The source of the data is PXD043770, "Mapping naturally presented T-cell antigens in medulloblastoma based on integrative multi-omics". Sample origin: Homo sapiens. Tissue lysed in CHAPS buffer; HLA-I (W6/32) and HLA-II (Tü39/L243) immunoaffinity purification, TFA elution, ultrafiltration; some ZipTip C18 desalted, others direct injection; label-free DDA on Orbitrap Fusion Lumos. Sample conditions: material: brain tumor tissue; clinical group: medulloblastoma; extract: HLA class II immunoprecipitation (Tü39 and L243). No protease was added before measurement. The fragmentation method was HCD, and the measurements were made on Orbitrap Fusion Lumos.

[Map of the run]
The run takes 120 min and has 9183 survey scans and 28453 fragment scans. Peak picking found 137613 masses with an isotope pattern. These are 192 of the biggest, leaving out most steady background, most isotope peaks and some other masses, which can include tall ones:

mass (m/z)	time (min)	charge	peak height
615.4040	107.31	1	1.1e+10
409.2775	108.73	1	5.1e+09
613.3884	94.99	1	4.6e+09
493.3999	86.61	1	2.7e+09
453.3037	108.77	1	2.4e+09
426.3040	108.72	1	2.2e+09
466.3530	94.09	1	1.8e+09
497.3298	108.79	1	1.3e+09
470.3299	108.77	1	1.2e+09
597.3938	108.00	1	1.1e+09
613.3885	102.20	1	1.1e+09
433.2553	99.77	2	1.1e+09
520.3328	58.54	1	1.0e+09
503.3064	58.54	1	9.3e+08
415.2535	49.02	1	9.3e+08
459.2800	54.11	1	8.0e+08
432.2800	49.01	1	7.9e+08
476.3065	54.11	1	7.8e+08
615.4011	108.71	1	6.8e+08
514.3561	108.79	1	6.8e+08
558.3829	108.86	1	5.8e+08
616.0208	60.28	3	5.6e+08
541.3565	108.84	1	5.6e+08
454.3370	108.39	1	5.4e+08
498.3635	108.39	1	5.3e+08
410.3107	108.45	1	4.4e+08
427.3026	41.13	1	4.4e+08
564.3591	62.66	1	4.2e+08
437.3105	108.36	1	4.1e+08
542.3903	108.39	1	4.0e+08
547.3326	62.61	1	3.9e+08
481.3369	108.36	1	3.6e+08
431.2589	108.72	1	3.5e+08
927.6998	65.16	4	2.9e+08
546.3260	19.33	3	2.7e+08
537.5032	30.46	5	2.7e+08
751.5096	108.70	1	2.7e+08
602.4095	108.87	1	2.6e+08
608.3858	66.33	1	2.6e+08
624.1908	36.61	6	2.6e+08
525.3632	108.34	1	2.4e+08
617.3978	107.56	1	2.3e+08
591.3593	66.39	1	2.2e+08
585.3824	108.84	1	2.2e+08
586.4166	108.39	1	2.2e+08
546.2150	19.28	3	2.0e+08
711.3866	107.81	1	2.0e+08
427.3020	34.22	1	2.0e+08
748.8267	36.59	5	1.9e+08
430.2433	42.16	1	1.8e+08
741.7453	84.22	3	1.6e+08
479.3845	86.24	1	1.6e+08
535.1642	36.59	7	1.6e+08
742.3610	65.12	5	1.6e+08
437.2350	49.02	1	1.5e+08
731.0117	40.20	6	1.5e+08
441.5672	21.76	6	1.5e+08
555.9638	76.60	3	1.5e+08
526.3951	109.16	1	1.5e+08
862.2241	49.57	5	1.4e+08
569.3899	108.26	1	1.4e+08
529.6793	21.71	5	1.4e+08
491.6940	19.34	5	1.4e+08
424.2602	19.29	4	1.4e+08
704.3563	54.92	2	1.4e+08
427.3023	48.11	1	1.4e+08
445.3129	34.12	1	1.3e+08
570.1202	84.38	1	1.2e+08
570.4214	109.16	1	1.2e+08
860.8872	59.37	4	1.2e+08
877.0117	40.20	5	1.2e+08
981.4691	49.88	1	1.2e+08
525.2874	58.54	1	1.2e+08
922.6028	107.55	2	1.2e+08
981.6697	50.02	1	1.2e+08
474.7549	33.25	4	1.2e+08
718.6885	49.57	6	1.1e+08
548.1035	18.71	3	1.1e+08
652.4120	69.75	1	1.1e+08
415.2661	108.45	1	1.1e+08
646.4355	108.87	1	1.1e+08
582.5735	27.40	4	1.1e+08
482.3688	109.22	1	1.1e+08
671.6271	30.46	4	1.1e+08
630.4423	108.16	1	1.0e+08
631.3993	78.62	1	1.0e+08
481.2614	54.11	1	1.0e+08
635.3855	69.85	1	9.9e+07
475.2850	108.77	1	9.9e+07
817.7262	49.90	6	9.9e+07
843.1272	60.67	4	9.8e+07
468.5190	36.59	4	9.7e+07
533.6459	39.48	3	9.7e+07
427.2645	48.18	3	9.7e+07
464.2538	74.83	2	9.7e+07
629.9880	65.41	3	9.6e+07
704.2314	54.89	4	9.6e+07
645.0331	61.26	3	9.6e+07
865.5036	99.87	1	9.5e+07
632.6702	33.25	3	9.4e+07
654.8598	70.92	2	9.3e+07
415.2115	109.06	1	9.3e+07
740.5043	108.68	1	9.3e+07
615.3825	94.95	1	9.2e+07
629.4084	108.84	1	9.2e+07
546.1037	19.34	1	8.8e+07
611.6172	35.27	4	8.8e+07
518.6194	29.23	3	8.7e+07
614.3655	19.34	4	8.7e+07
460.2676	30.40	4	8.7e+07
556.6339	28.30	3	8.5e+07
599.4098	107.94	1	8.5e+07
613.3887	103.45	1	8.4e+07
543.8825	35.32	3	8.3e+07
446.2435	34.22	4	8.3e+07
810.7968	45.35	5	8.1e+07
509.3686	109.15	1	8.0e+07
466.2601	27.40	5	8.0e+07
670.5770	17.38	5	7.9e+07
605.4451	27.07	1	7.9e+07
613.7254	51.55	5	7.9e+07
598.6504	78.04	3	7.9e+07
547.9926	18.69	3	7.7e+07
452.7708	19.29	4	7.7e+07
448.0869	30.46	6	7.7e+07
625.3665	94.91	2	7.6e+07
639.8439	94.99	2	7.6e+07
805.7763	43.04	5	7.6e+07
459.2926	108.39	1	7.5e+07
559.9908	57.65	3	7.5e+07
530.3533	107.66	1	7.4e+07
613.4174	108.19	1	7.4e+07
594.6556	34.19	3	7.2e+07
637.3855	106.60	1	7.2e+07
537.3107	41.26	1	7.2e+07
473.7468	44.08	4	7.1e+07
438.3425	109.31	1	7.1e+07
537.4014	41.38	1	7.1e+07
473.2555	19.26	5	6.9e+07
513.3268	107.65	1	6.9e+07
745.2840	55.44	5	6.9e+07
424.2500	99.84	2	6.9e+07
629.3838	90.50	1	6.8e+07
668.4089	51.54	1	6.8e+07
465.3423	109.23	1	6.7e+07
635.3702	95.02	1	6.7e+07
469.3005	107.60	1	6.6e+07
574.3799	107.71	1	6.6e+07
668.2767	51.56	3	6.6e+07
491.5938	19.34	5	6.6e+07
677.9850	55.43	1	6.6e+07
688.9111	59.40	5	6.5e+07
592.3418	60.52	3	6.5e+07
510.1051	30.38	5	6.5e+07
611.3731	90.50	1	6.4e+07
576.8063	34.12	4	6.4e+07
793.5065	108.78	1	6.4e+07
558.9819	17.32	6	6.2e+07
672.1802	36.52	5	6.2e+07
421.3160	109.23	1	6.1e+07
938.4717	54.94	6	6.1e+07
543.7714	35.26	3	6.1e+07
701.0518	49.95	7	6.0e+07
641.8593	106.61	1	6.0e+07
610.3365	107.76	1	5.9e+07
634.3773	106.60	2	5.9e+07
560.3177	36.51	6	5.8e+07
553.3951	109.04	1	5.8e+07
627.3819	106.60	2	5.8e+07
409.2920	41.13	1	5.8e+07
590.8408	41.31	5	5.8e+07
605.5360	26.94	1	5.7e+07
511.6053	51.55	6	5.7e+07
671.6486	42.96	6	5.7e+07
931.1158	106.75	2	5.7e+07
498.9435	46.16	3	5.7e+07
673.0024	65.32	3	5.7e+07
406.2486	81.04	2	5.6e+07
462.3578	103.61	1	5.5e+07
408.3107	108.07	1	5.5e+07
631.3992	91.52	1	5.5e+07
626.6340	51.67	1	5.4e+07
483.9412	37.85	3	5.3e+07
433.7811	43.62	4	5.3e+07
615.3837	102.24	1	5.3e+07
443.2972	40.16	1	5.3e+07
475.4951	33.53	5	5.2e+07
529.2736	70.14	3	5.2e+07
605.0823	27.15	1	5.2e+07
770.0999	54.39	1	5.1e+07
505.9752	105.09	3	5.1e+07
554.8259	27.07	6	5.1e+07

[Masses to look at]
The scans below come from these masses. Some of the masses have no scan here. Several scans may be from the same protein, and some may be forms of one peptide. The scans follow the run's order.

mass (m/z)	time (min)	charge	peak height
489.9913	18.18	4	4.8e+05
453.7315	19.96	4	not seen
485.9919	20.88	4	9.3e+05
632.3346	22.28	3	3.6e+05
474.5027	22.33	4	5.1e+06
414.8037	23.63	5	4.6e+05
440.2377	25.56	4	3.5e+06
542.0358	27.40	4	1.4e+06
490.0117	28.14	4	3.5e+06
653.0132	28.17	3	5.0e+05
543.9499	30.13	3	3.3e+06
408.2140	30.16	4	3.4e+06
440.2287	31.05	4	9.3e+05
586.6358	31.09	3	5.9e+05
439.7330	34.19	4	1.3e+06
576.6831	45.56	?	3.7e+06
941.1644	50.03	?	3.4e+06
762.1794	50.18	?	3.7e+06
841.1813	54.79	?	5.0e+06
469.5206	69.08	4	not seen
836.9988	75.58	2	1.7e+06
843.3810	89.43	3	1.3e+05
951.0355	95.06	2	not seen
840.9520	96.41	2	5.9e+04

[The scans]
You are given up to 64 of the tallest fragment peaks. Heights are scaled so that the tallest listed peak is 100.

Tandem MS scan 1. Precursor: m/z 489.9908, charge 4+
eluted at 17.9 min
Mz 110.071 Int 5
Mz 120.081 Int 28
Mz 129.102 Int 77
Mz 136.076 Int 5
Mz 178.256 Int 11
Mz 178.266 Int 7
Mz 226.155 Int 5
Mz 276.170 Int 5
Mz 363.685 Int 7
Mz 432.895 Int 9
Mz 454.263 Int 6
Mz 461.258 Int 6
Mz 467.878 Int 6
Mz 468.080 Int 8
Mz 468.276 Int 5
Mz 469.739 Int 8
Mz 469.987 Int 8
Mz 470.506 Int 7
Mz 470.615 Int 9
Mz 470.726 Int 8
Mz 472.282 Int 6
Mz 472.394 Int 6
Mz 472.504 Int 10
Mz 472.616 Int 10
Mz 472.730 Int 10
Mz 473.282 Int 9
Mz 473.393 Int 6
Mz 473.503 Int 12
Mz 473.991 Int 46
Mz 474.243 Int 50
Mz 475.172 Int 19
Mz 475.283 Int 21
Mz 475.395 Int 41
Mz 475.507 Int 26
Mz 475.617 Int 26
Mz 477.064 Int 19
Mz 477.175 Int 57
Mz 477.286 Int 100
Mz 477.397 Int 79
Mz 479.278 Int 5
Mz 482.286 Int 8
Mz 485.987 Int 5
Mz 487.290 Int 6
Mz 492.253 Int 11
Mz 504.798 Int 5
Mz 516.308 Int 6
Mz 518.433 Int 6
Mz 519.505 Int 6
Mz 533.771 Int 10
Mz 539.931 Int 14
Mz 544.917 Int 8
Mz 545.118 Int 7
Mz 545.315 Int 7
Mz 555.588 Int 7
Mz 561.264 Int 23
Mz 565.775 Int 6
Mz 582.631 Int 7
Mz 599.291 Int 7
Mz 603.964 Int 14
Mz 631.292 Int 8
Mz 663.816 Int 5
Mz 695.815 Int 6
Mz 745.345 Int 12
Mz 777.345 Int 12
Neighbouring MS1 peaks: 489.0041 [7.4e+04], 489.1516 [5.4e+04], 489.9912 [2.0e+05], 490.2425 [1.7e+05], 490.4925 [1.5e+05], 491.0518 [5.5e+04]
Peak labels:
- 363.69: y5(2+)
- 492.25: y7(2+)
- 565.78: y8(2+)
- 631.29: y9(2+)
- 695.82: y10(2+)
- 777.35: y11(2+)
- 561.26: y12(3+)
- 276.17: b2
- 603.96: b13(3+)
- 533.77: y8-64(2+)
- 599.29: y9-64(2+)
- 663.82: y10-64(2+)
- 745.35: y11-64(2+)
- 473.99: precursor-64(4+)
- 110.07: imm H
- 120.08: imm F
- 136.08: imm Y
- 474.24: precursor-64(4+) iso1
Sequences that fit: {"FKKYEMM[Oxidation]KEHERRE": "70%", "FKKYEM[Oxidation]MKEHERRE": "15%"}
Protein: Nucleobindin-2 (NUCB2, P80303)

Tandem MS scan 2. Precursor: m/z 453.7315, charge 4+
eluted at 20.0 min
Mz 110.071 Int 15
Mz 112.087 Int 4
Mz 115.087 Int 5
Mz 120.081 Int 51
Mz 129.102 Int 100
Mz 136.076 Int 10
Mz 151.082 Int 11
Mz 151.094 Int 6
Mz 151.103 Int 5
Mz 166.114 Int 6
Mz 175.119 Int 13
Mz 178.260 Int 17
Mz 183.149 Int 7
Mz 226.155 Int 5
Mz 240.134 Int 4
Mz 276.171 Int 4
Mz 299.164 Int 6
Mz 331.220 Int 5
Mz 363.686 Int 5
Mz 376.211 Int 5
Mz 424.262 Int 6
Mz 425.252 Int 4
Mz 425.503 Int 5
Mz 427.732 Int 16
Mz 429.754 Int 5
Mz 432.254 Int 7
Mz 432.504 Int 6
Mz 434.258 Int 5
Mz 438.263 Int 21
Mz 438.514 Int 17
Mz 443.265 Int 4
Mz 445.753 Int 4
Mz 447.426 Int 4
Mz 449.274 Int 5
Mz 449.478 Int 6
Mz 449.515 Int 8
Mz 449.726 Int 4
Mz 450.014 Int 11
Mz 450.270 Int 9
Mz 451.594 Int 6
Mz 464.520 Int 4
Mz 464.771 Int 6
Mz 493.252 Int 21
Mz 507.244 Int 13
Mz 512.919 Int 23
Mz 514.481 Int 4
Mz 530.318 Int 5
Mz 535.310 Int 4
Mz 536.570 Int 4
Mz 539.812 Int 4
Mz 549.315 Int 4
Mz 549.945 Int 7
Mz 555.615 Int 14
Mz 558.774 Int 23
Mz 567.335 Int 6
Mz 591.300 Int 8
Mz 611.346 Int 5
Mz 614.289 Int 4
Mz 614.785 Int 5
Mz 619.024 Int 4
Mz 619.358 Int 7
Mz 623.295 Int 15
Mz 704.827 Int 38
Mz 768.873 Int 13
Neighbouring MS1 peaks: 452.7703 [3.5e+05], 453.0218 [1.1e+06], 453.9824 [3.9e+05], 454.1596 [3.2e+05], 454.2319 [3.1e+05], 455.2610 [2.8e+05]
Peak labels:
- 175.12: y1
- 331.22: y2
- 166.11: y2(2+)
- 299.16: y4(2+)
- 363.69: y5(2+)
- 427.73: y6(2+)
- 493.25: y7(2+)
- 558.77: y8(2+)
- 623.30: y9(2+)
- 704.83: y10(2+)
- 768.87: y11(2+)
- 512.92: y11(3+)
- 555.62: y12(3+)
- 276.17: b2
- 614.29: y9-18(2+)
- 614.79: y9-17(2+)
- 549.32: b4-18
- 449.48: precursor-17(4+)
- 110.07: imm H
- 112.09: imm R-17
- 120.08: imm F
- 136.08: imm Y
- 449.73: precursor-17(4+) iso1
Sequences that fit: {"FKKYEMMKEHERR": "99%"}
Protein: Nucleobindin-2 (NUCB2, P80303)

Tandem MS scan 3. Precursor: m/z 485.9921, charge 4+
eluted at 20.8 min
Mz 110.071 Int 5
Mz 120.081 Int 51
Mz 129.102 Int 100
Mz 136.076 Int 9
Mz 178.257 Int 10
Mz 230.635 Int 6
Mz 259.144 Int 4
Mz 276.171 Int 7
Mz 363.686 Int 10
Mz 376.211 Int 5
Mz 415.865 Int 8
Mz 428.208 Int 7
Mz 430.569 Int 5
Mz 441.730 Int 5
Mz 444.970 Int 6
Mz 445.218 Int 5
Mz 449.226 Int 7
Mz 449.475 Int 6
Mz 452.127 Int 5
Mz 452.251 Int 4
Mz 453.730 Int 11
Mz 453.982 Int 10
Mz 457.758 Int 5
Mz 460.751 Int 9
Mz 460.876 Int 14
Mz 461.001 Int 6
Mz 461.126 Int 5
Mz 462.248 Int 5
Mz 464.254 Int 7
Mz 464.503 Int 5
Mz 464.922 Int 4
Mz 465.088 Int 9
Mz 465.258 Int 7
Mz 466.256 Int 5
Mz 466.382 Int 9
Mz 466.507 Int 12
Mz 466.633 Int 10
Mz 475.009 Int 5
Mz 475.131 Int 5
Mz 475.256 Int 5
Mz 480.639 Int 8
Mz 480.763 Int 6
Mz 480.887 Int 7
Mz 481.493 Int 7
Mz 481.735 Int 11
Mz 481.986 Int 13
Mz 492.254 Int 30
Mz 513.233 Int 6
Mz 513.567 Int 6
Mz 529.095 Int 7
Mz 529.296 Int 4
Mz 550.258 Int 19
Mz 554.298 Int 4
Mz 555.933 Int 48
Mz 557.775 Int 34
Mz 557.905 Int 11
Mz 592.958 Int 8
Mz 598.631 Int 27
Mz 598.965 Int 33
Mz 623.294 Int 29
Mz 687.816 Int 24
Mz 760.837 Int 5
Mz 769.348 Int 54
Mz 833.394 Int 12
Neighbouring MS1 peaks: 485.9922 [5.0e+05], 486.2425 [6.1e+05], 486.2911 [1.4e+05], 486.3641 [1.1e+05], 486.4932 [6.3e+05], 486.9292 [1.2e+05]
Relative to scan 2, this peptide measures about 129.04 Da heavier. The peaks in common include scan 2's b2. Shifted by that mass, divided by the ion's charge: scan 2's y2(2+) to 230.64 (y3(2+) here), y4(2+) to 363.69 (y5(2+) here), y5(2+) to 428.21 (y6(2+) here), y6(2+) to 492.25 (y7(2+) here), y7(2+) to 557.78 (y8(2+) here).
Peak labels:
- 230.64: y3(2+)
- 363.69: y5(2+)
- 428.21: y6(2+)
- 492.25: y7(2+)
- 557.78: y8(2+)
- 623.29: y9(2+)
- 415.87: y9(3+)
- 687.82: y10(2+)
- 769.35: y11(2+)
- 513.23: y11(3+)
- 833.39: y12(2+)
- 555.93: y12(3+)
- 449.23: y13(4+)
- 276.17: b2
- 598.63: b13(3+)
- 760.84: y11-17(2+)
- 259.14: b2-17
- 481.49: precursor-18(4+)
- 481.74: precursor-17(4+)
- 110.07: imm H
- 120.08: imm F
- 136.08: imm Y
- 449.48: y13(4+) iso1
- 481.99: precursor-17(4+) iso1
- 513.57: y11(3+) iso1
- 598.97: b13(3+) iso1
Sequences that fit: {"FKKYEMMKEHERRE": "99%"}
Protein: Nucleobindin-2 (NUCB2, P80303)

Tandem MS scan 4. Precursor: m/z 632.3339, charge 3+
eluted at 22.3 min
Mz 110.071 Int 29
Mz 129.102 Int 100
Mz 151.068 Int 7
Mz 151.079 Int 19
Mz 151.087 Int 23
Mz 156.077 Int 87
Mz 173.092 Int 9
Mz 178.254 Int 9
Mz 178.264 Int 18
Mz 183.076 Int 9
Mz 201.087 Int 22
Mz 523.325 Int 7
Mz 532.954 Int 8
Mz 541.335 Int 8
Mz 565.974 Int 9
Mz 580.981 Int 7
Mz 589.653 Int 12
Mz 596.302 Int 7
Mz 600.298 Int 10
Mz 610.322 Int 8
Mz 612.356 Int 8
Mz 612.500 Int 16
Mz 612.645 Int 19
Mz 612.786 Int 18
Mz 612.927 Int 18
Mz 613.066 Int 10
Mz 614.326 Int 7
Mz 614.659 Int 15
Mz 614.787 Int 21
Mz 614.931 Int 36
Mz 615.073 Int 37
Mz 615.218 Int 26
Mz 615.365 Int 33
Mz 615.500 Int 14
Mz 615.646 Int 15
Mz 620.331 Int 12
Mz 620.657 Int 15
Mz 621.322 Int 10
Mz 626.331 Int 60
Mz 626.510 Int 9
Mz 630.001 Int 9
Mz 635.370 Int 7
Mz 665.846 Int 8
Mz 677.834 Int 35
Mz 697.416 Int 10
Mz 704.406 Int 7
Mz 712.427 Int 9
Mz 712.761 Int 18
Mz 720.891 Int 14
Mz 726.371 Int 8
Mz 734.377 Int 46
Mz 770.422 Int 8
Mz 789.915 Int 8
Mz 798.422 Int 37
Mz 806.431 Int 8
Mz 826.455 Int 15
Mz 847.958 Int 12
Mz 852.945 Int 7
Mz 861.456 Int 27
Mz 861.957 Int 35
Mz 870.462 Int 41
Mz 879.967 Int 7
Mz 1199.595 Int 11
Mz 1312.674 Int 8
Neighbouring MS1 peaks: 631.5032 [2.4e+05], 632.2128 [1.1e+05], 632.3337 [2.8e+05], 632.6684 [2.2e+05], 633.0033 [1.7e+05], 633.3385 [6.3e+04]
Peak labels:
- 156.08: y1
- 697.42: y6
- 826.46: y7
- 596.30: y10(2+)
- 677.83: y11(2+)
- 798.42: y13(2+)
- 847.96: y14(2+)
- 201.09: b2
- 541.34: b5
- 870.46: b15(2+)
- 789.92: y13-17(2+)
- 183.08: b2-18
- 523.33: b5-18
- 861.46: b15-18(2+)
- 861.96: b15-17(2+)
- 173.09: a2
- 626.33: precursor-18(3+)
- 110.07: imm H
Sequences that fit: {"EAVKLYNNHEIRSGKH": "99%"}
Protein: Heterogeneous nuclear ribonucleoprotein Q (SYNCRIP, O60506)

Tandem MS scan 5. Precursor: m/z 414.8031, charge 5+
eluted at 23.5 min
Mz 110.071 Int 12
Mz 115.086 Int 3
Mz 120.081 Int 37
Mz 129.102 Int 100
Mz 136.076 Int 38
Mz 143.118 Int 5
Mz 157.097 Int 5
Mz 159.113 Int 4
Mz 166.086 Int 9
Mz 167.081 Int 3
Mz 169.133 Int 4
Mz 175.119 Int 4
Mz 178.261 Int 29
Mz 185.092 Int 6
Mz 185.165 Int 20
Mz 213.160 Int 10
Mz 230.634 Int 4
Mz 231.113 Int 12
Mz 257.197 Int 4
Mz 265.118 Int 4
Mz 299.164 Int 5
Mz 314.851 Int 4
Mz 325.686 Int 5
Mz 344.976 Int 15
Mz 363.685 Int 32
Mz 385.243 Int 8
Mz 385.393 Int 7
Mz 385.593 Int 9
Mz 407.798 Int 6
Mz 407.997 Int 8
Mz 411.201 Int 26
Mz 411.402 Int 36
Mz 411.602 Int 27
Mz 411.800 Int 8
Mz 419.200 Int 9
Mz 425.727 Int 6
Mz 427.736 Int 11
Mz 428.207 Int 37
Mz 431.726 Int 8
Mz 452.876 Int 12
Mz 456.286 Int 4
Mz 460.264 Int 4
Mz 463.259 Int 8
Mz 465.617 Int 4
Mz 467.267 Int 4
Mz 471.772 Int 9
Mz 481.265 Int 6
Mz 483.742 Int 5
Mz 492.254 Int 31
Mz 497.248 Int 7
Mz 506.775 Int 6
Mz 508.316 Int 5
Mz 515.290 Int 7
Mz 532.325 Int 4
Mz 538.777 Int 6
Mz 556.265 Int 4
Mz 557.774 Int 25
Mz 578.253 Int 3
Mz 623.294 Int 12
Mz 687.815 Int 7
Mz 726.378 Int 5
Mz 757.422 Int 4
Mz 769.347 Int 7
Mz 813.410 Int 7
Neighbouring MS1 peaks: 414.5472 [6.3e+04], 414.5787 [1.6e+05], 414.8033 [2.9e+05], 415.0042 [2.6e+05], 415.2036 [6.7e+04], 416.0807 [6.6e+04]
Relative to scan 3, this peptide measures about 129.04 Da heavier. Recurring here: that scan's y3(2+), y5(2+), y6(2+), y7(2+), y8(2+), y9(2+), y10(2+) and y11(2+).
Peak labels:
- 460.26: y3
- 230.63: y3(2+)
- 363.69: y5(2+)
- 428.21: y6(2+)
- 492.25: y7(2+)
- 557.77: y8(2+)
- 623.29: y9(2+)
- 687.82: y10(2+)
- 769.35: y11(2+)
- 419.20: y6-18(2+)
- 483.74: y7-17(2+)
- 411.20: precursor-18(5+)
- 411.40: precursor-17(5+)
- 257.20: internal KK
- 110.07: imm H
- 120.08: imm F
- 136.08: imm Y
- 411.60: precursor-17(5+) iso1
- 411.80: precursor-17(5+) iso2
Sequences that fit: {"EFKKYEMMKEHERRE": "99%"}
Protein: Nucleobindin-2 (NUCB2, P80303)

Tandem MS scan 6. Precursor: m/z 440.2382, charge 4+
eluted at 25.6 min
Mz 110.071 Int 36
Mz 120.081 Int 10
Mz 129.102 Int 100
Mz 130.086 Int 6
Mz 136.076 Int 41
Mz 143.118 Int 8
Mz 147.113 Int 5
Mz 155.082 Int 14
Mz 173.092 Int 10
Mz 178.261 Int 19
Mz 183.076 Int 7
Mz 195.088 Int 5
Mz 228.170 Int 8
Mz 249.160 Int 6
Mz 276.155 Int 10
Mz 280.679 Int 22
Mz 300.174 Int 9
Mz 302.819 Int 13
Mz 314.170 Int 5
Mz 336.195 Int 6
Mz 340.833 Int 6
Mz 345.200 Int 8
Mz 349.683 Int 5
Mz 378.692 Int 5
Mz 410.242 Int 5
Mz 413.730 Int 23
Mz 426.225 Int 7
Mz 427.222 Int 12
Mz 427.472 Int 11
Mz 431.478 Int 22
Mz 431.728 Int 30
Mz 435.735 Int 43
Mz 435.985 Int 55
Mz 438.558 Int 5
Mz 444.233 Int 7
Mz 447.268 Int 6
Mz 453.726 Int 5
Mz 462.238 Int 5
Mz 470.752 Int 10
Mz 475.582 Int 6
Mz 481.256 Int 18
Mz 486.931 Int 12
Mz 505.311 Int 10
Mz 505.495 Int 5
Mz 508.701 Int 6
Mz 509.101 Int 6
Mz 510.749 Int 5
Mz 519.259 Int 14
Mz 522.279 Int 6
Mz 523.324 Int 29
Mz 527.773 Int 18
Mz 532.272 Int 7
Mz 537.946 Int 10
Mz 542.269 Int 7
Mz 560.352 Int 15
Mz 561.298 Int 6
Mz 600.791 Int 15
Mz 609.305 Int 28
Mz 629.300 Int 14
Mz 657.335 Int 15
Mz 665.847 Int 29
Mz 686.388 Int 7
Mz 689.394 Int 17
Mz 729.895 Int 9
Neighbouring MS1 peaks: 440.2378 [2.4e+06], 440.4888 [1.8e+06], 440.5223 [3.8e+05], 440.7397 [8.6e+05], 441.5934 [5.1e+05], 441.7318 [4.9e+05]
Compared with scan 4, this peptide measures about 137.06 Da lighter. Moved by the same mass, divided by the ion's charge: scan 4's y6 to 560.35 (y5 here), y7 to 689.39 (y6 here), y10(2+) to 527.77 (y9(2+) here), y11(2+) to 609.31 (y10(2+) here), y13(2+) to 729.90 (y12(2+) here).
Peak labels:
- 147.11: y1
- 447.27: y4
- 560.35: y5
- 280.68: y5(2+)
- 689.39: y6
- 345.20: y6(2+)
- 413.73: y7(2+)
- 276.16: y7(3+)
- 470.75: y8(2+)
- 314.17: y8(3+)
- 527.77: y9(2+)
- 609.31: y10(2+)
- 665.85: y11(2+)
- 444.23: y11(3+)
- 729.90: y12(2+)
- 486.93: y12(3+)
- 537.95: b14(3+)
- 129.10: y1-18
- 130.09: y1-17
- 336.20: y6-18(2+)
- 462.24: y8-17(2+)
- 519.26: y9-17(2+)
- 600.79: y10-17(2+)
- 657.34: y11-17(2+)
- 183.08: b2-18
- 410.24: b4-18
- 523.32: b5-18
- 686.39: b6-18
- 173.09: a2
- 435.74: precursor-18(4+)
- 435.99: precursor-17(4+)
- 228.17: internal VK
- 110.07: imm H
- 136.08: imm Y
Sequences that fit: {"EAVKLYNNHEIRSGK": "99%"}
Protein: Heterogeneous nuclear ribonucleoprotein Q (SYNCRIP, O60506)

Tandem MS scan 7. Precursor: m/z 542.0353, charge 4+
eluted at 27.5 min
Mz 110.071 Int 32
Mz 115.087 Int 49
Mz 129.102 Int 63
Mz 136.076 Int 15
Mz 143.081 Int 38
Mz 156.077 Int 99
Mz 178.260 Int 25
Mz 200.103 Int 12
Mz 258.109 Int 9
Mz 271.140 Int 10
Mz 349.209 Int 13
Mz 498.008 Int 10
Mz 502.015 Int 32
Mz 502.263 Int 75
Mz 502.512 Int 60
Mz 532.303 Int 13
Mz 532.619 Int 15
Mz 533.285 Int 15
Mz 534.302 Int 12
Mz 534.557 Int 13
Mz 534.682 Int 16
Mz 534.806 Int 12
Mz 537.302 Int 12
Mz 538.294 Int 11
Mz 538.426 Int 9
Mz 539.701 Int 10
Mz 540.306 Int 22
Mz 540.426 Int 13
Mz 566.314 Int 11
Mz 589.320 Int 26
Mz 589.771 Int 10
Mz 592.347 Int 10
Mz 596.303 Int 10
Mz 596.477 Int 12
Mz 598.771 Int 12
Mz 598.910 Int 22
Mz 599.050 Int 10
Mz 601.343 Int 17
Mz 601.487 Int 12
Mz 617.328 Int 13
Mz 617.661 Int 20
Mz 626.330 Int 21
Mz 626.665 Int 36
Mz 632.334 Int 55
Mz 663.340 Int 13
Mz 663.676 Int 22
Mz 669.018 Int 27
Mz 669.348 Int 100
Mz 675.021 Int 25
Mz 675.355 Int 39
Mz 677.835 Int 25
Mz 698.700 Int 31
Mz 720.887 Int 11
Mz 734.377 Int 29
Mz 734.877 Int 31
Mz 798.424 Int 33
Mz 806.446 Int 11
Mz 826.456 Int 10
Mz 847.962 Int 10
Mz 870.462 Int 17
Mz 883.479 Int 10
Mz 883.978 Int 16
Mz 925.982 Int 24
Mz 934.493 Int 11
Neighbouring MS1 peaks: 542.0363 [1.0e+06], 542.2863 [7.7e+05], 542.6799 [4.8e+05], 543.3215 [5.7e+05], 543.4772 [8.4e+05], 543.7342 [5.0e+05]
Against scan 4, this peptide measures about 270.13 Da heavier. Shared peaks include that scan's y1, y7, y10(2+), y11(2+), y13(2+) and y14(2+).
Peak labels:
- 156.08: y1
- 349.21: y6(2+)
- 826.46: y7
- 596.30: y10(2+)
- 677.84: y11(2+)
- 734.38: y12(2+)
- 798.42: y13(2+)
- 532.62: y13(3+)
- 847.96: y14(2+)
- 883.48: y15(2+)
- 589.32: y15(3+)
- 632.33: y16(3+)
- 675.02: y17(3+)
- 698.70: y18(3+)
- 143.08: b2
- 271.14: b3
- 566.31: y5-18
- 115.09: a2
- 110.07: imm H
- 136.08: imm Y
- 675.36: y17(3+) iso1
- 734.88: y12(2+) iso1
- 883.98: y15(2+) iso1
Sequences that fit: {"AAQEAVKLYNNHEIRSGKH": "99%"}
Protein: Heterogeneous nuclear ribonucleoprotein Q (SYNCRIP, O60506)

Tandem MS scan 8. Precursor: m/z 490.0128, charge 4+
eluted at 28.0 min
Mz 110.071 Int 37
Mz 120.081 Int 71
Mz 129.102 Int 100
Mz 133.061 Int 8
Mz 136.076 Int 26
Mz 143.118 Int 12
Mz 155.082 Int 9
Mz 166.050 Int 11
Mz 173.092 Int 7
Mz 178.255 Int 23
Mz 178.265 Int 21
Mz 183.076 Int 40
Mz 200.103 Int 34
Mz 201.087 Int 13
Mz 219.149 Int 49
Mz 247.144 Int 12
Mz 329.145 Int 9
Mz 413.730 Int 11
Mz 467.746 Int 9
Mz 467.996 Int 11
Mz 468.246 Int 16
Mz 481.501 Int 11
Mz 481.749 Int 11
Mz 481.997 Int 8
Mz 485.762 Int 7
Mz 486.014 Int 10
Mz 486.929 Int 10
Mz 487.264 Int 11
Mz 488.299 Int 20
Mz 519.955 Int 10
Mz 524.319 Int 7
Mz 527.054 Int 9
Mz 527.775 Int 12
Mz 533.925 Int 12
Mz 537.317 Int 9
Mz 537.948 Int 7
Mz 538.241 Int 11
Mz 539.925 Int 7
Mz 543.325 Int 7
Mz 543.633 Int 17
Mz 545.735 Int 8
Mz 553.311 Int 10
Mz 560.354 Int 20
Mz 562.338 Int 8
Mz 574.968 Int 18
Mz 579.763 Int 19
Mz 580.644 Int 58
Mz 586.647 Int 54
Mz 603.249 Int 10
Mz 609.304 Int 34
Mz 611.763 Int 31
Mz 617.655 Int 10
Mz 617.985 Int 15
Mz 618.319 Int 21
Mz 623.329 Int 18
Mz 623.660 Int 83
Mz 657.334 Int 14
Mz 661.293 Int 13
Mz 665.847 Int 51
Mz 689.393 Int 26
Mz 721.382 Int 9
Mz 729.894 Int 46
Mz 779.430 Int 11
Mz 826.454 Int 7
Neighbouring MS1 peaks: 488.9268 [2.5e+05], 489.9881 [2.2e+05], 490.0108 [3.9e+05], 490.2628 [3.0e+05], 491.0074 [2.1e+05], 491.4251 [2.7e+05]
Against scan 6, the neutral mass is about 199.10 Da heavier. Recurring here: scan 6's y5, y6, y7(2+), y9(2+), y10(2+), y11(2+), y12(2+) and y12(3+).
Peak labels:
- 560.35: y5
- 689.39: y6
- 826.45: y7
- 413.73: y7(2+)
- 527.78: y9(2+)
- 609.30: y10(2+)
- 665.85: y11(2+)
- 729.89: y12(2+)
- 486.93: y12(3+)
- 779.43: y13(2+)
- 519.96: y13(3+)
- 543.63: y14(3+)
- 586.65: y15(3+)
- 200.10: b2
- 329.15: b3
- 129.10: y1-18
- 543.33: y5-17
- 657.33: y11-17(2+)
- 721.38: y12-17(2+)
- 183.08: b2-17
- 110.07: imm H
- 136.08: imm Y
- 487.26: y12(3+) iso1
Sequences that fit: {"AQEAVKLYNNHEIRSGK": "99%"}
Protein: Heterogeneous nuclear ribonucleoprotein Q (SYNCRIP, O60506)

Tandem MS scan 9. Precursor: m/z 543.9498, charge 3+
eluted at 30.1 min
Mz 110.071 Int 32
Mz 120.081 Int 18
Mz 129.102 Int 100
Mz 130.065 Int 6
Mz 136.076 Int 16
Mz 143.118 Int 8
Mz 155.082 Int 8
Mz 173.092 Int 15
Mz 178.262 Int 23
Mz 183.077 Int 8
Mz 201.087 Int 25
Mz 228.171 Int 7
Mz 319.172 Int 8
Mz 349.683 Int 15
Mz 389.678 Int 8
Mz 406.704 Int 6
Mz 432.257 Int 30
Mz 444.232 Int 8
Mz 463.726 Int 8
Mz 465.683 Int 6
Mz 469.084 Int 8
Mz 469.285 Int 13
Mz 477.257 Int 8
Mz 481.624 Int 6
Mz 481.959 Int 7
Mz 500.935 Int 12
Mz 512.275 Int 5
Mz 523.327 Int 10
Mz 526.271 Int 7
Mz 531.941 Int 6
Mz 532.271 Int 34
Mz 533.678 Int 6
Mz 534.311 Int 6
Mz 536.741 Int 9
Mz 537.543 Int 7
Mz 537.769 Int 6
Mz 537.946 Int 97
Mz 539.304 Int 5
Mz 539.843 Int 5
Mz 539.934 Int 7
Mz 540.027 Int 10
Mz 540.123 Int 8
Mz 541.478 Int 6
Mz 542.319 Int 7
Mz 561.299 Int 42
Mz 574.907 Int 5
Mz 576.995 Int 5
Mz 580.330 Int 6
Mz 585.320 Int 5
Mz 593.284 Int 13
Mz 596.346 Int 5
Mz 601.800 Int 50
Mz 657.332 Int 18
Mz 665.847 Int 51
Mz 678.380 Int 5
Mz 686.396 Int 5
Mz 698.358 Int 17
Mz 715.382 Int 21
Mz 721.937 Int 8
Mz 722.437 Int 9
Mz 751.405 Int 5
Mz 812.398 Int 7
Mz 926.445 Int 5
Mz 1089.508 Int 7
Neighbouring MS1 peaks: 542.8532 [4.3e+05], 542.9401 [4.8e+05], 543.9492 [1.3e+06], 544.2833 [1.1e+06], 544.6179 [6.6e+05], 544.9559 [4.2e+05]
Compared with scan 6, the neutral mass is about 128.10 Da lighter. Moved by the same mass, divided by the ion's charge: scan 6's y4 to 319.17 (y3 here), y5 to 432.26 (y4 here), y6 to 561.30 (y5 here), y7(2+) to 349.68 (y6(2+) here), y8(2+) to 406.70 (y7(2+) here).
Peak labels:
- 319.17: y3
- 432.26: y4
- 561.30: y5
- 698.36: y6
- 349.68: y6(2+)
- 812.40: y7
- 406.70: y7(2+)
- 926.45: y8
- 463.73: y8(2+)
- 1089.51: y9
- 601.80: y10(2+)
- 665.85: y11(2+)
- 444.23: y11(3+)
- 715.38: y12(2+)
- 477.26: y12(3+)
- 500.94: y13(3+)
- 201.09: b2
- 536.74: y9-17(2+)
- 593.28: y10-17(2+)
- 657.33: y11-17(2+)
- 183.08: b2-18
- 523.33: b5-18
- 526.27: b9-18(2+)
- 173.09: a2
- 537.95: precursor-18(3+)
- 228.17: internal VK
- 110.07: imm H
- 136.08: imm Y
Sequences that fit: {"EAVKLYNNHEIRSG": "99%"}
Protein: Heterogeneous nuclear ribonucleoprotein Q (SYNCRIP, O60506)

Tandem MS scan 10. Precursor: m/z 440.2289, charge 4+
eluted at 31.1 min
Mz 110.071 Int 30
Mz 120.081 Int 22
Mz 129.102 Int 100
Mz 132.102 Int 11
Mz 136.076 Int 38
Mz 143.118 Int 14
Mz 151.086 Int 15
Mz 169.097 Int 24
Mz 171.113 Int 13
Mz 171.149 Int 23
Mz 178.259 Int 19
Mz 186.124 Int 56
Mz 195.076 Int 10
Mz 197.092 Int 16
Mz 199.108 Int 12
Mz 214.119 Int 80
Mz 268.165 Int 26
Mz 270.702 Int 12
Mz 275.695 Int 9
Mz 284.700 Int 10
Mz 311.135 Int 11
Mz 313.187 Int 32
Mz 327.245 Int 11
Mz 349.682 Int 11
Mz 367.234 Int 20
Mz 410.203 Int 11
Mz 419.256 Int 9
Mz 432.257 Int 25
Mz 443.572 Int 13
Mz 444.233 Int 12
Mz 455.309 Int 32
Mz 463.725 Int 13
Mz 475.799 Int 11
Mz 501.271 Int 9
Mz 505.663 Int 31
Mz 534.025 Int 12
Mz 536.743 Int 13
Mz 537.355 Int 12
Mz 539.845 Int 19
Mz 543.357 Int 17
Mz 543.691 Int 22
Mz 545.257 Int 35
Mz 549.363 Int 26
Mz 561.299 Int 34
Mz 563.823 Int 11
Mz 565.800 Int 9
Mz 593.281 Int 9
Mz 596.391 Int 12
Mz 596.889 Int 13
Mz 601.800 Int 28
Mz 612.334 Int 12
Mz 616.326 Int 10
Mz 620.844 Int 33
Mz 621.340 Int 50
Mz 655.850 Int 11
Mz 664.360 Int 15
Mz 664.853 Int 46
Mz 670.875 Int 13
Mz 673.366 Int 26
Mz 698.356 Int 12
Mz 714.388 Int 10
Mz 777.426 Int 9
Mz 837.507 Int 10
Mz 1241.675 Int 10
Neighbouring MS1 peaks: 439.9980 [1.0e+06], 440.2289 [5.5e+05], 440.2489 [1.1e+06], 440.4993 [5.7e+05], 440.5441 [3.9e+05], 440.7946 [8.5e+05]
Relative to scan 9, this peptide measures about 128.06 Da heavier. The peaks in common include scan 9's y4, y5, y6, y6(2+), y8(2+), y10(2+) and y11(3+).
Peak labels:
- 432.26: y4
- 561.30: y5
- 698.36: y6
- 349.68: y6(2+)
- 463.73: y8(2+)
- 545.26: y9(2+)
- 601.80: y10(2+)
- 444.23: y11(3+)
- 151.09: y3-18(2+)
- 536.74: y9-17(2+)
- 593.28: y10-17(2+)
- 311.14: b3-18
- 410.20: b4-18
- 110.07: imm H
- 136.08: imm Y
Sequences that fit: {"QEAVKLYNNHEIRSG": "99%"}
Protein: Heterogeneous nuclear ribonucleoprotein Q (SYNCRIP, O60506)

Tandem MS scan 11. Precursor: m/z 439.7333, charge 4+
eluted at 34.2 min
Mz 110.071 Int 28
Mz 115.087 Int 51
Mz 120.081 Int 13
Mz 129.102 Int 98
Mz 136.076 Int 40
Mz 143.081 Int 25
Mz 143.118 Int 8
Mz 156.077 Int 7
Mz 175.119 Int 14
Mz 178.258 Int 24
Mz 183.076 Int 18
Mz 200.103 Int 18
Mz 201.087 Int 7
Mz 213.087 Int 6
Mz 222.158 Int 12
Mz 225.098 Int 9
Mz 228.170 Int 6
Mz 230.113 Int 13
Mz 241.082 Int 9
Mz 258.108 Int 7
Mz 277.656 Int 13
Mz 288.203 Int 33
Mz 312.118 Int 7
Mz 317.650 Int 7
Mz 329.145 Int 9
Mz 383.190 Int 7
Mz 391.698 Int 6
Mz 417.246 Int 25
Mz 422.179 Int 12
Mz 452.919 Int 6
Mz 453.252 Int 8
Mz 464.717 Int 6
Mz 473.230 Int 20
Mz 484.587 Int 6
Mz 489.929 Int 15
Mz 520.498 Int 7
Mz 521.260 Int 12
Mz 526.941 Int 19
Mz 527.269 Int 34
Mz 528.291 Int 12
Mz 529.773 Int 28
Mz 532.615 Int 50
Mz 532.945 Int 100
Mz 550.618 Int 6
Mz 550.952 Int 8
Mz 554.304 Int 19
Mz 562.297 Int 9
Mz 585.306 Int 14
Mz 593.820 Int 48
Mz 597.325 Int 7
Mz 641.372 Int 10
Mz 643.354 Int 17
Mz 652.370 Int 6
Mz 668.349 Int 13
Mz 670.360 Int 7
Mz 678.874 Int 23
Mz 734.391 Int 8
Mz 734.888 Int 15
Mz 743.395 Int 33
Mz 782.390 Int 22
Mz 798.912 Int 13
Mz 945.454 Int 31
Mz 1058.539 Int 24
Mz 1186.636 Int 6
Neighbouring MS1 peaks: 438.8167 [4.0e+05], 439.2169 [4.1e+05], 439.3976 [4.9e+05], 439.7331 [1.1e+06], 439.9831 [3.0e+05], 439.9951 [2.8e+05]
Against scan 7, the neutral mass is about 409.21 Da lighter. Shared peaks include that scan's b2. Shifted by that mass, divided by the ion's charge: scan 7's y7 to 417.25 (y3 here), y10(2+) to 391.70 (y6(2+) here), y11(2+) to 473.23 (y7(2+) here), y12(2+) to 529.77 (y8(2+) here), y13(2+) to 593.82 (y9(2+) here).
Peak labels:
- 175.12: y1
- 288.20: y2
- 417.25: y3
- 554.30: y4
- 277.66: y4(2+)
- 668.35: y5
- 782.39: y6
- 391.70: y6(2+)
- 945.45: y7
- 473.23: y7(2+)
- 1058.54: y8
- 529.77: y8(2+)
- 1186.64: y9
- 593.82: y9(2+)
- 643.35: y10(2+)
- 678.87: y11(2+)
- 452.92: y11(3+)
- 743.40: y12(2+)
- 562.30: y14(3+)
- 143.08: b2
- 464.72: y7-17(2+)
- 521.26: y8-17(2+)
- 585.31: y9-17(2+)
- 670.36: y11-17(2+)
- 734.39: y12-18(2+)
- 734.89: y12-17(2+)
- 798.91: y13-17(2+)
- 115.09: a2
- 183.08: internal EA-18
- 200.10: internal AQ
- 201.09: internal EA
- 228.17: internal VK
- 230.11: internal QE-28
- 258.11: internal QE
- 329.15: internal AQE
- 110.07: imm H
- 136.08: imm Y
- 453.25: y11(3+) iso1
Sequences that fit: {"AAQEAVKLYNNHEIR": "99%"}
Protein: Heterogeneous nuclear ribonucleoprotein Q (SYNCRIP, O60506)

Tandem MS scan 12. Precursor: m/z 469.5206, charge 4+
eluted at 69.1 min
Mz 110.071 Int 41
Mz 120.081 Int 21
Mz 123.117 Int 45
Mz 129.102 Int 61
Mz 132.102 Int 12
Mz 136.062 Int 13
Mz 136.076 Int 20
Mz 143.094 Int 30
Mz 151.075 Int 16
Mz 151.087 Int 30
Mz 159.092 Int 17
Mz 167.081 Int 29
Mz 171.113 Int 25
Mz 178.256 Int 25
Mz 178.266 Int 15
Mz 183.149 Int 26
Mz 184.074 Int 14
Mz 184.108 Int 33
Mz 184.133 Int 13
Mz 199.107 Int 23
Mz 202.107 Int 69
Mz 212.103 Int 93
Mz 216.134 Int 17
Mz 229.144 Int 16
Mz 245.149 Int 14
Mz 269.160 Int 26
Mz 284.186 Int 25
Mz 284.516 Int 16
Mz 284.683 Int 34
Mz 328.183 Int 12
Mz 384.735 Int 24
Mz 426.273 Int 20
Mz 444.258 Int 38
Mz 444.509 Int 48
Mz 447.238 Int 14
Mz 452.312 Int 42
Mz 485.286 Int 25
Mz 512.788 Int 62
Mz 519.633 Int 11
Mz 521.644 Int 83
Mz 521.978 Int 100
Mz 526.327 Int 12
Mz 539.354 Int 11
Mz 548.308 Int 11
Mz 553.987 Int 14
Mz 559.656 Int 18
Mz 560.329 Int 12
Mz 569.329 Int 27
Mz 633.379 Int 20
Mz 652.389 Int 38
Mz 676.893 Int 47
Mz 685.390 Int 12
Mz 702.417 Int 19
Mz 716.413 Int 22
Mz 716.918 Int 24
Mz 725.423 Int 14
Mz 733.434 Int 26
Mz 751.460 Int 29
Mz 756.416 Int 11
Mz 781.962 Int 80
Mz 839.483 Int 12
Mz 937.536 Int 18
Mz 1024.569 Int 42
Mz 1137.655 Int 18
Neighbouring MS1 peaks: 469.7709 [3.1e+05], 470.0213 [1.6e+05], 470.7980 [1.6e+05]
Peak labels:
- 132.10: y1
- 269.16: y2
- 652.39: y5
- 751.46: y6
- 937.54: y7
- 1024.57: y8
- 512.79: y8(2+)
- 1137.66: y9
- 569.33: y9(2+)
- 633.38: y10(2+)
- 676.89: y11(2+)
- 733.43: y12(2+)
- 781.96: y13(2+)
- 521.64: y13(3+)
- 559.66: y14(3+)
- 444.26: y15(4+)
- 199.11: b2
- 560.33: y9-18(2+)
- 171.11: a2
- 426.27: internal PLSK
- 539.35: internal PLSKI
- 110.07: imm H
- 159.09: imm W
- 444.51: y15(4+) iso1
- 521.98: y13(3+) iso1
Sequences that fit: {"TPNPLSKISWVNRLHL": "99%"}
Protein: Rho guanine nucleotide exchange factor 10-like protein (ARHGEF10L, Q9HCE6)

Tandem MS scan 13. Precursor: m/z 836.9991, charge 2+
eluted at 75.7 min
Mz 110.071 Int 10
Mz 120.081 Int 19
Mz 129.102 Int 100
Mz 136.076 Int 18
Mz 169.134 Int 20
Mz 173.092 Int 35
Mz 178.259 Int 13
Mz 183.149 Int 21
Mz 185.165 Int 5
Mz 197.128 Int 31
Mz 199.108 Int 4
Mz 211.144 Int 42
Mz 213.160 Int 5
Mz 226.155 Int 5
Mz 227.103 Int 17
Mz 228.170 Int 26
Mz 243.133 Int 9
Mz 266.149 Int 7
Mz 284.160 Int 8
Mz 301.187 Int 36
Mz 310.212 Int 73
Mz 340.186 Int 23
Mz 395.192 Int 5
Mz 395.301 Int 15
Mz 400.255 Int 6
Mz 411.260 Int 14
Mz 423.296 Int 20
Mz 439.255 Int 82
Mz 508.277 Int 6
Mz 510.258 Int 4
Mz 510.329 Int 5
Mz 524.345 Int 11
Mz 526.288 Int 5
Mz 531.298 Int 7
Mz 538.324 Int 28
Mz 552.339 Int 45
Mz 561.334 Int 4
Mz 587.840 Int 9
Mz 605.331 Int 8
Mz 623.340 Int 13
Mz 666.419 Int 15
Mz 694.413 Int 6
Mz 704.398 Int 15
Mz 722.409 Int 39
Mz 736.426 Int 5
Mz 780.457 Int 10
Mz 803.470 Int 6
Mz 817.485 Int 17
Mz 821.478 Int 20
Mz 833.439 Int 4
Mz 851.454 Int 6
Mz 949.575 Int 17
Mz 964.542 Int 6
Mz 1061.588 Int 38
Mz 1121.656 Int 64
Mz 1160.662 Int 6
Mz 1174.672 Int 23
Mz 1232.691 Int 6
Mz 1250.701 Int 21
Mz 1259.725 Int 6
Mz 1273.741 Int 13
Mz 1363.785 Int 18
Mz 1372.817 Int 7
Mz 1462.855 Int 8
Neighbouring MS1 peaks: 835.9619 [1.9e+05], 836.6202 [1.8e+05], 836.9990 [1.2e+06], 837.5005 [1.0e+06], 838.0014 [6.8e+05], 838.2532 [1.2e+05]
Peak labels:
- 173.09: y2
- 301.19: y3
- 400.26: y4
- 1121.66: y11
- 561.33: y11(2+)
- 1250.70: y12
- 1363.79: y13
- 1462.86: y14
- 780.46: y15(2+)
- 211.14: b2
- 310.21: b3
- 423.30: b4
- 552.34: b5
- 736.43: b7
- 1061.59: b10
- 1174.67: b11
- 1273.74: b12
- 1372.82: b13
- 284.16: y3-17
- 821.48: y8-17
- 1232.69: y12-18
- 817.49: b8-18
- 183.15: a2
- 395.30: a4
- 524.35: a5
- 169.13: internal PV-28
- 185.17: internal VI-28
- 197.13: internal PV
- 199.11: internal EP-28
- 213.16: internal VI
- 226.16: internal KP
- 227.10: internal EP
- 228.17: internal VK
- 243.13: internal IE
- 340.19: internal IEP
- 439.26: internal PVIE
- 510.26: internal PSVPE
- 538.32: internal PELVV
- 623.34: internal PVIEPS
- 666.42: internal PELVVK
Sequences that fit: {"IPVIEPSVPELVVKPG": "99%"}
Protein: Macrophage colony-stimulating factor 1 receptor (CSF1R, P07333)

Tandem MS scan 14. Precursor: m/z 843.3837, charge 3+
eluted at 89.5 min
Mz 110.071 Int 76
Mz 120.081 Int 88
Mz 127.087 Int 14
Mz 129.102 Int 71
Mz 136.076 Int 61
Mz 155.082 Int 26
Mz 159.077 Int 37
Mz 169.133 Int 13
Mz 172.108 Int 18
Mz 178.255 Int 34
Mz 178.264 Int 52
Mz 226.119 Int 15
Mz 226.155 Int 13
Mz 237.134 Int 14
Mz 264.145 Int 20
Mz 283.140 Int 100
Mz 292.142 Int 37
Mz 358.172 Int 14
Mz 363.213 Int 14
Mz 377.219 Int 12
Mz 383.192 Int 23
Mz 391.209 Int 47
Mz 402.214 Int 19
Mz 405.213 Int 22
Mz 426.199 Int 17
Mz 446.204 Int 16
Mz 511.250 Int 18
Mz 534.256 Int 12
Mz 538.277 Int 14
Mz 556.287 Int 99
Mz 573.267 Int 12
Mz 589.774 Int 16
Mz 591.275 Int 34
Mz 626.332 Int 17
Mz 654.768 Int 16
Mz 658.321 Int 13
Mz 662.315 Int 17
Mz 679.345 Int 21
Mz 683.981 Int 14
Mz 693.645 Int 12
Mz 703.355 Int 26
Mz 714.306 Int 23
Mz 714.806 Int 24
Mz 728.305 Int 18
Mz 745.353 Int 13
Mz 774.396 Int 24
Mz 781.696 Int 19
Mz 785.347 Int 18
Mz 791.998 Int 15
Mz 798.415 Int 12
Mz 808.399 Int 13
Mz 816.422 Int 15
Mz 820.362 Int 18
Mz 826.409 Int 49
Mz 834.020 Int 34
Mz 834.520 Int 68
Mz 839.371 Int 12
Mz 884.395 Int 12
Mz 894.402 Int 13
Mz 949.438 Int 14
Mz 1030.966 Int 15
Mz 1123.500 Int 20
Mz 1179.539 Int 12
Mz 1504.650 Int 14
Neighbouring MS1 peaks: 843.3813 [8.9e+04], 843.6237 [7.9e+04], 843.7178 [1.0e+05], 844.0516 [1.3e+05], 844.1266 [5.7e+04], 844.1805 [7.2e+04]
Peak labels:
- 402.21: y3
- 556.29: y5
- 703.36: y6
- 774.40: y7
- 1123.50: b21-18(2+)
- 159.08: a2
- 226.12: internal APG
- 283.14: internal PGQ
- 292.14: internal PGH
- 391.21: internal PGHV
- 446.20: internal PGQY
- 110.07: imm H
- 120.08: imm F
- 136.08: imm Y
Sequences that fit: {"DAPGQYGAYFHDDGFLAFPGHVF": "60%"}
Protein: Basement membrane-specific heparan sulfate proteoglycan core protein (HSPG2, P98160), if the peptide is right

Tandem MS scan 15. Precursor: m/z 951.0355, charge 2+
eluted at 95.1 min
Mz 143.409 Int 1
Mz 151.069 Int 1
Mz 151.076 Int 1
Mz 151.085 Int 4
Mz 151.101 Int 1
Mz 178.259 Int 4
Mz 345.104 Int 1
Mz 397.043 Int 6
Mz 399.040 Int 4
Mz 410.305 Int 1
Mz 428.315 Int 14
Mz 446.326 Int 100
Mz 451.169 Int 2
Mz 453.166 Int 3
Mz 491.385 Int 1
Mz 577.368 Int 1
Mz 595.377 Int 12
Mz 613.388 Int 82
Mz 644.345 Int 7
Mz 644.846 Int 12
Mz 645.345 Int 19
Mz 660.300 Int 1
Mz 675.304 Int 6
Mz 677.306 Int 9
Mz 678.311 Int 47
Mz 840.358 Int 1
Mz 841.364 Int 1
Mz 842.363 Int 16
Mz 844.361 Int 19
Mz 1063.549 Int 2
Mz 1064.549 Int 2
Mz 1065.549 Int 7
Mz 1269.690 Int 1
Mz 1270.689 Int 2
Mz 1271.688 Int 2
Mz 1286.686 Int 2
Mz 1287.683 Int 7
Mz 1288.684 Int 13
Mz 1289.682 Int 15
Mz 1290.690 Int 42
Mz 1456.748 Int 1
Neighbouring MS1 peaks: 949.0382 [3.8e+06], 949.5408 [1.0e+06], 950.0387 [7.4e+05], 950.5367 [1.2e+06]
Peak labels: no ion series assigned
Sequences that fit: no confident match

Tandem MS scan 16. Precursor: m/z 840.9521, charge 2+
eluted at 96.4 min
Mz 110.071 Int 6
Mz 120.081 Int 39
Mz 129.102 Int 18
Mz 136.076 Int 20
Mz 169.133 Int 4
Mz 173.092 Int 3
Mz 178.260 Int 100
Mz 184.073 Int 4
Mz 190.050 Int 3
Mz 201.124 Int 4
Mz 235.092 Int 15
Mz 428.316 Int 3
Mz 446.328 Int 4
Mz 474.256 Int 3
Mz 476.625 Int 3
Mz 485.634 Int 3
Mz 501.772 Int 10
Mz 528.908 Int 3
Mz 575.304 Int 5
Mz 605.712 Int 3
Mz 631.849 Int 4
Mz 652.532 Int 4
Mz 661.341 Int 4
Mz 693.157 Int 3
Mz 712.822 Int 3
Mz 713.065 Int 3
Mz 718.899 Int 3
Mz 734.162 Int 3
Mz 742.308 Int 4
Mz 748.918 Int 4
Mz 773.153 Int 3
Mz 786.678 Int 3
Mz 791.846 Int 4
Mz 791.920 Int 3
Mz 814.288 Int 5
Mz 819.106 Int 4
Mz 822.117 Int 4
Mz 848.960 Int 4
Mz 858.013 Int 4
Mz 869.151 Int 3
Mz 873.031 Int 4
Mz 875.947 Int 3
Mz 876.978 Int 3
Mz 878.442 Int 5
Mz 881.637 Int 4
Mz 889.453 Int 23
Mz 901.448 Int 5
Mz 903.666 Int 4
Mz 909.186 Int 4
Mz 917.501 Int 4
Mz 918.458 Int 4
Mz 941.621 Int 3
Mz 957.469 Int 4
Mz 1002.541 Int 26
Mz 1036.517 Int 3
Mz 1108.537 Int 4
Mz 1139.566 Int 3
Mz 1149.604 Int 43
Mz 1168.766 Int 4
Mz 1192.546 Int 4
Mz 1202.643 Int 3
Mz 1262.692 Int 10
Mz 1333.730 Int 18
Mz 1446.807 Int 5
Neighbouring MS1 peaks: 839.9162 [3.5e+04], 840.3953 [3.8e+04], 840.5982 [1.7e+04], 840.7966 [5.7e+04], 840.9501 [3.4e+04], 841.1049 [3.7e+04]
Peak labels:
- 235.09: y2
- 661.34: b6
- 889.45: b8
- 1002.54: b9
- 501.77: b9(2+)
- 1149.60: b10
- 575.30: b10(2+)
- 1262.69: b11
- 631.85: b11(2+)
- 1333.73: b12
- 1446.81: b13
- 120.08: imm F
Sequences that fit: {"ANTRFALDLFLALSE": "99%"}
Protein: Leukocyte elastase inhibitor (SERPINB1, P30740)

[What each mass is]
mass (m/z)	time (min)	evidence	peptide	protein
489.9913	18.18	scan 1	FKKYEMM[Oxidation]KEHERRE (site uncertain)	NUCB2
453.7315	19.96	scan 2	FKKYEMMKEHERR	NUCB2
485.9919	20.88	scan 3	FKKYEMMKEHERRE	NUCB2
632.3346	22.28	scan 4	EAVKLYNNHEIRSGKH	SYNCRIP
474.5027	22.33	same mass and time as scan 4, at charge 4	EAVKLYNNHEIRSGKH	SYNCRIP
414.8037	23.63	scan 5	EFKKYEMMKEHERRE	NUCB2
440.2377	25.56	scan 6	EAVKLYNNHEIRSGK	SYNCRIP
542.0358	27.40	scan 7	AAQEAVKLYNNHEIRSGKH	SYNCRIP
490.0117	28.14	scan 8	AQEAVKLYNNHEIRSGK	SYNCRIP
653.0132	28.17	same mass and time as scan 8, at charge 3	AQEAVKLYNNHEIRSGK	SYNCRIP
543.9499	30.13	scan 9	EAVKLYNNHEIRSG	SYNCRIP
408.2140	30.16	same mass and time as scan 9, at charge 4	EAVKLYNNHEIRSG	SYNCRIP
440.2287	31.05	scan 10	QEAVKLYNNHEIRSG	SYNCRIP
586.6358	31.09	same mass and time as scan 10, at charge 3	QEAVKLYNNHEIRSG	SYNCRIP
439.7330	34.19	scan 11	AAQEAVKLYNNHEIR	SYNCRIP
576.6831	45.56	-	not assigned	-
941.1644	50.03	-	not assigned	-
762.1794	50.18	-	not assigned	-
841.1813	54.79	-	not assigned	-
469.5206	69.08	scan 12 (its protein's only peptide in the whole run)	TPNPLSKISWVNRLHL	ARHGEF10L (rests on one peptide)
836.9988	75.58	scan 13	IPVIEPSVPELVVKPG	CSF1R
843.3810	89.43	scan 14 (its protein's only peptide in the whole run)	DAPGQYGAYFHDDGFLAFPGHVF (uncertain)	HSPG2, if the peptide is right (rests on one peptide)
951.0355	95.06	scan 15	not assigned	-
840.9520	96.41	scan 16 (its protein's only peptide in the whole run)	ANTRFALDLFLALSE	SERPINB1 (rests on one peptide)

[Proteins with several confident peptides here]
- Scans 1, 2, 3 and 5: 3 peptides of Nucleobindin-2 (NUCB2, P80303). These scans cover residues 176-190 of its 420 residues.
- Scans 4, 6, 7, 8, 9, 10 and 11: 7 peptides of Heterogeneous nuclear ribonucleoprotein Q (SYNCRIP, O60506). These scans cover residues 215-233 of its 623 residues.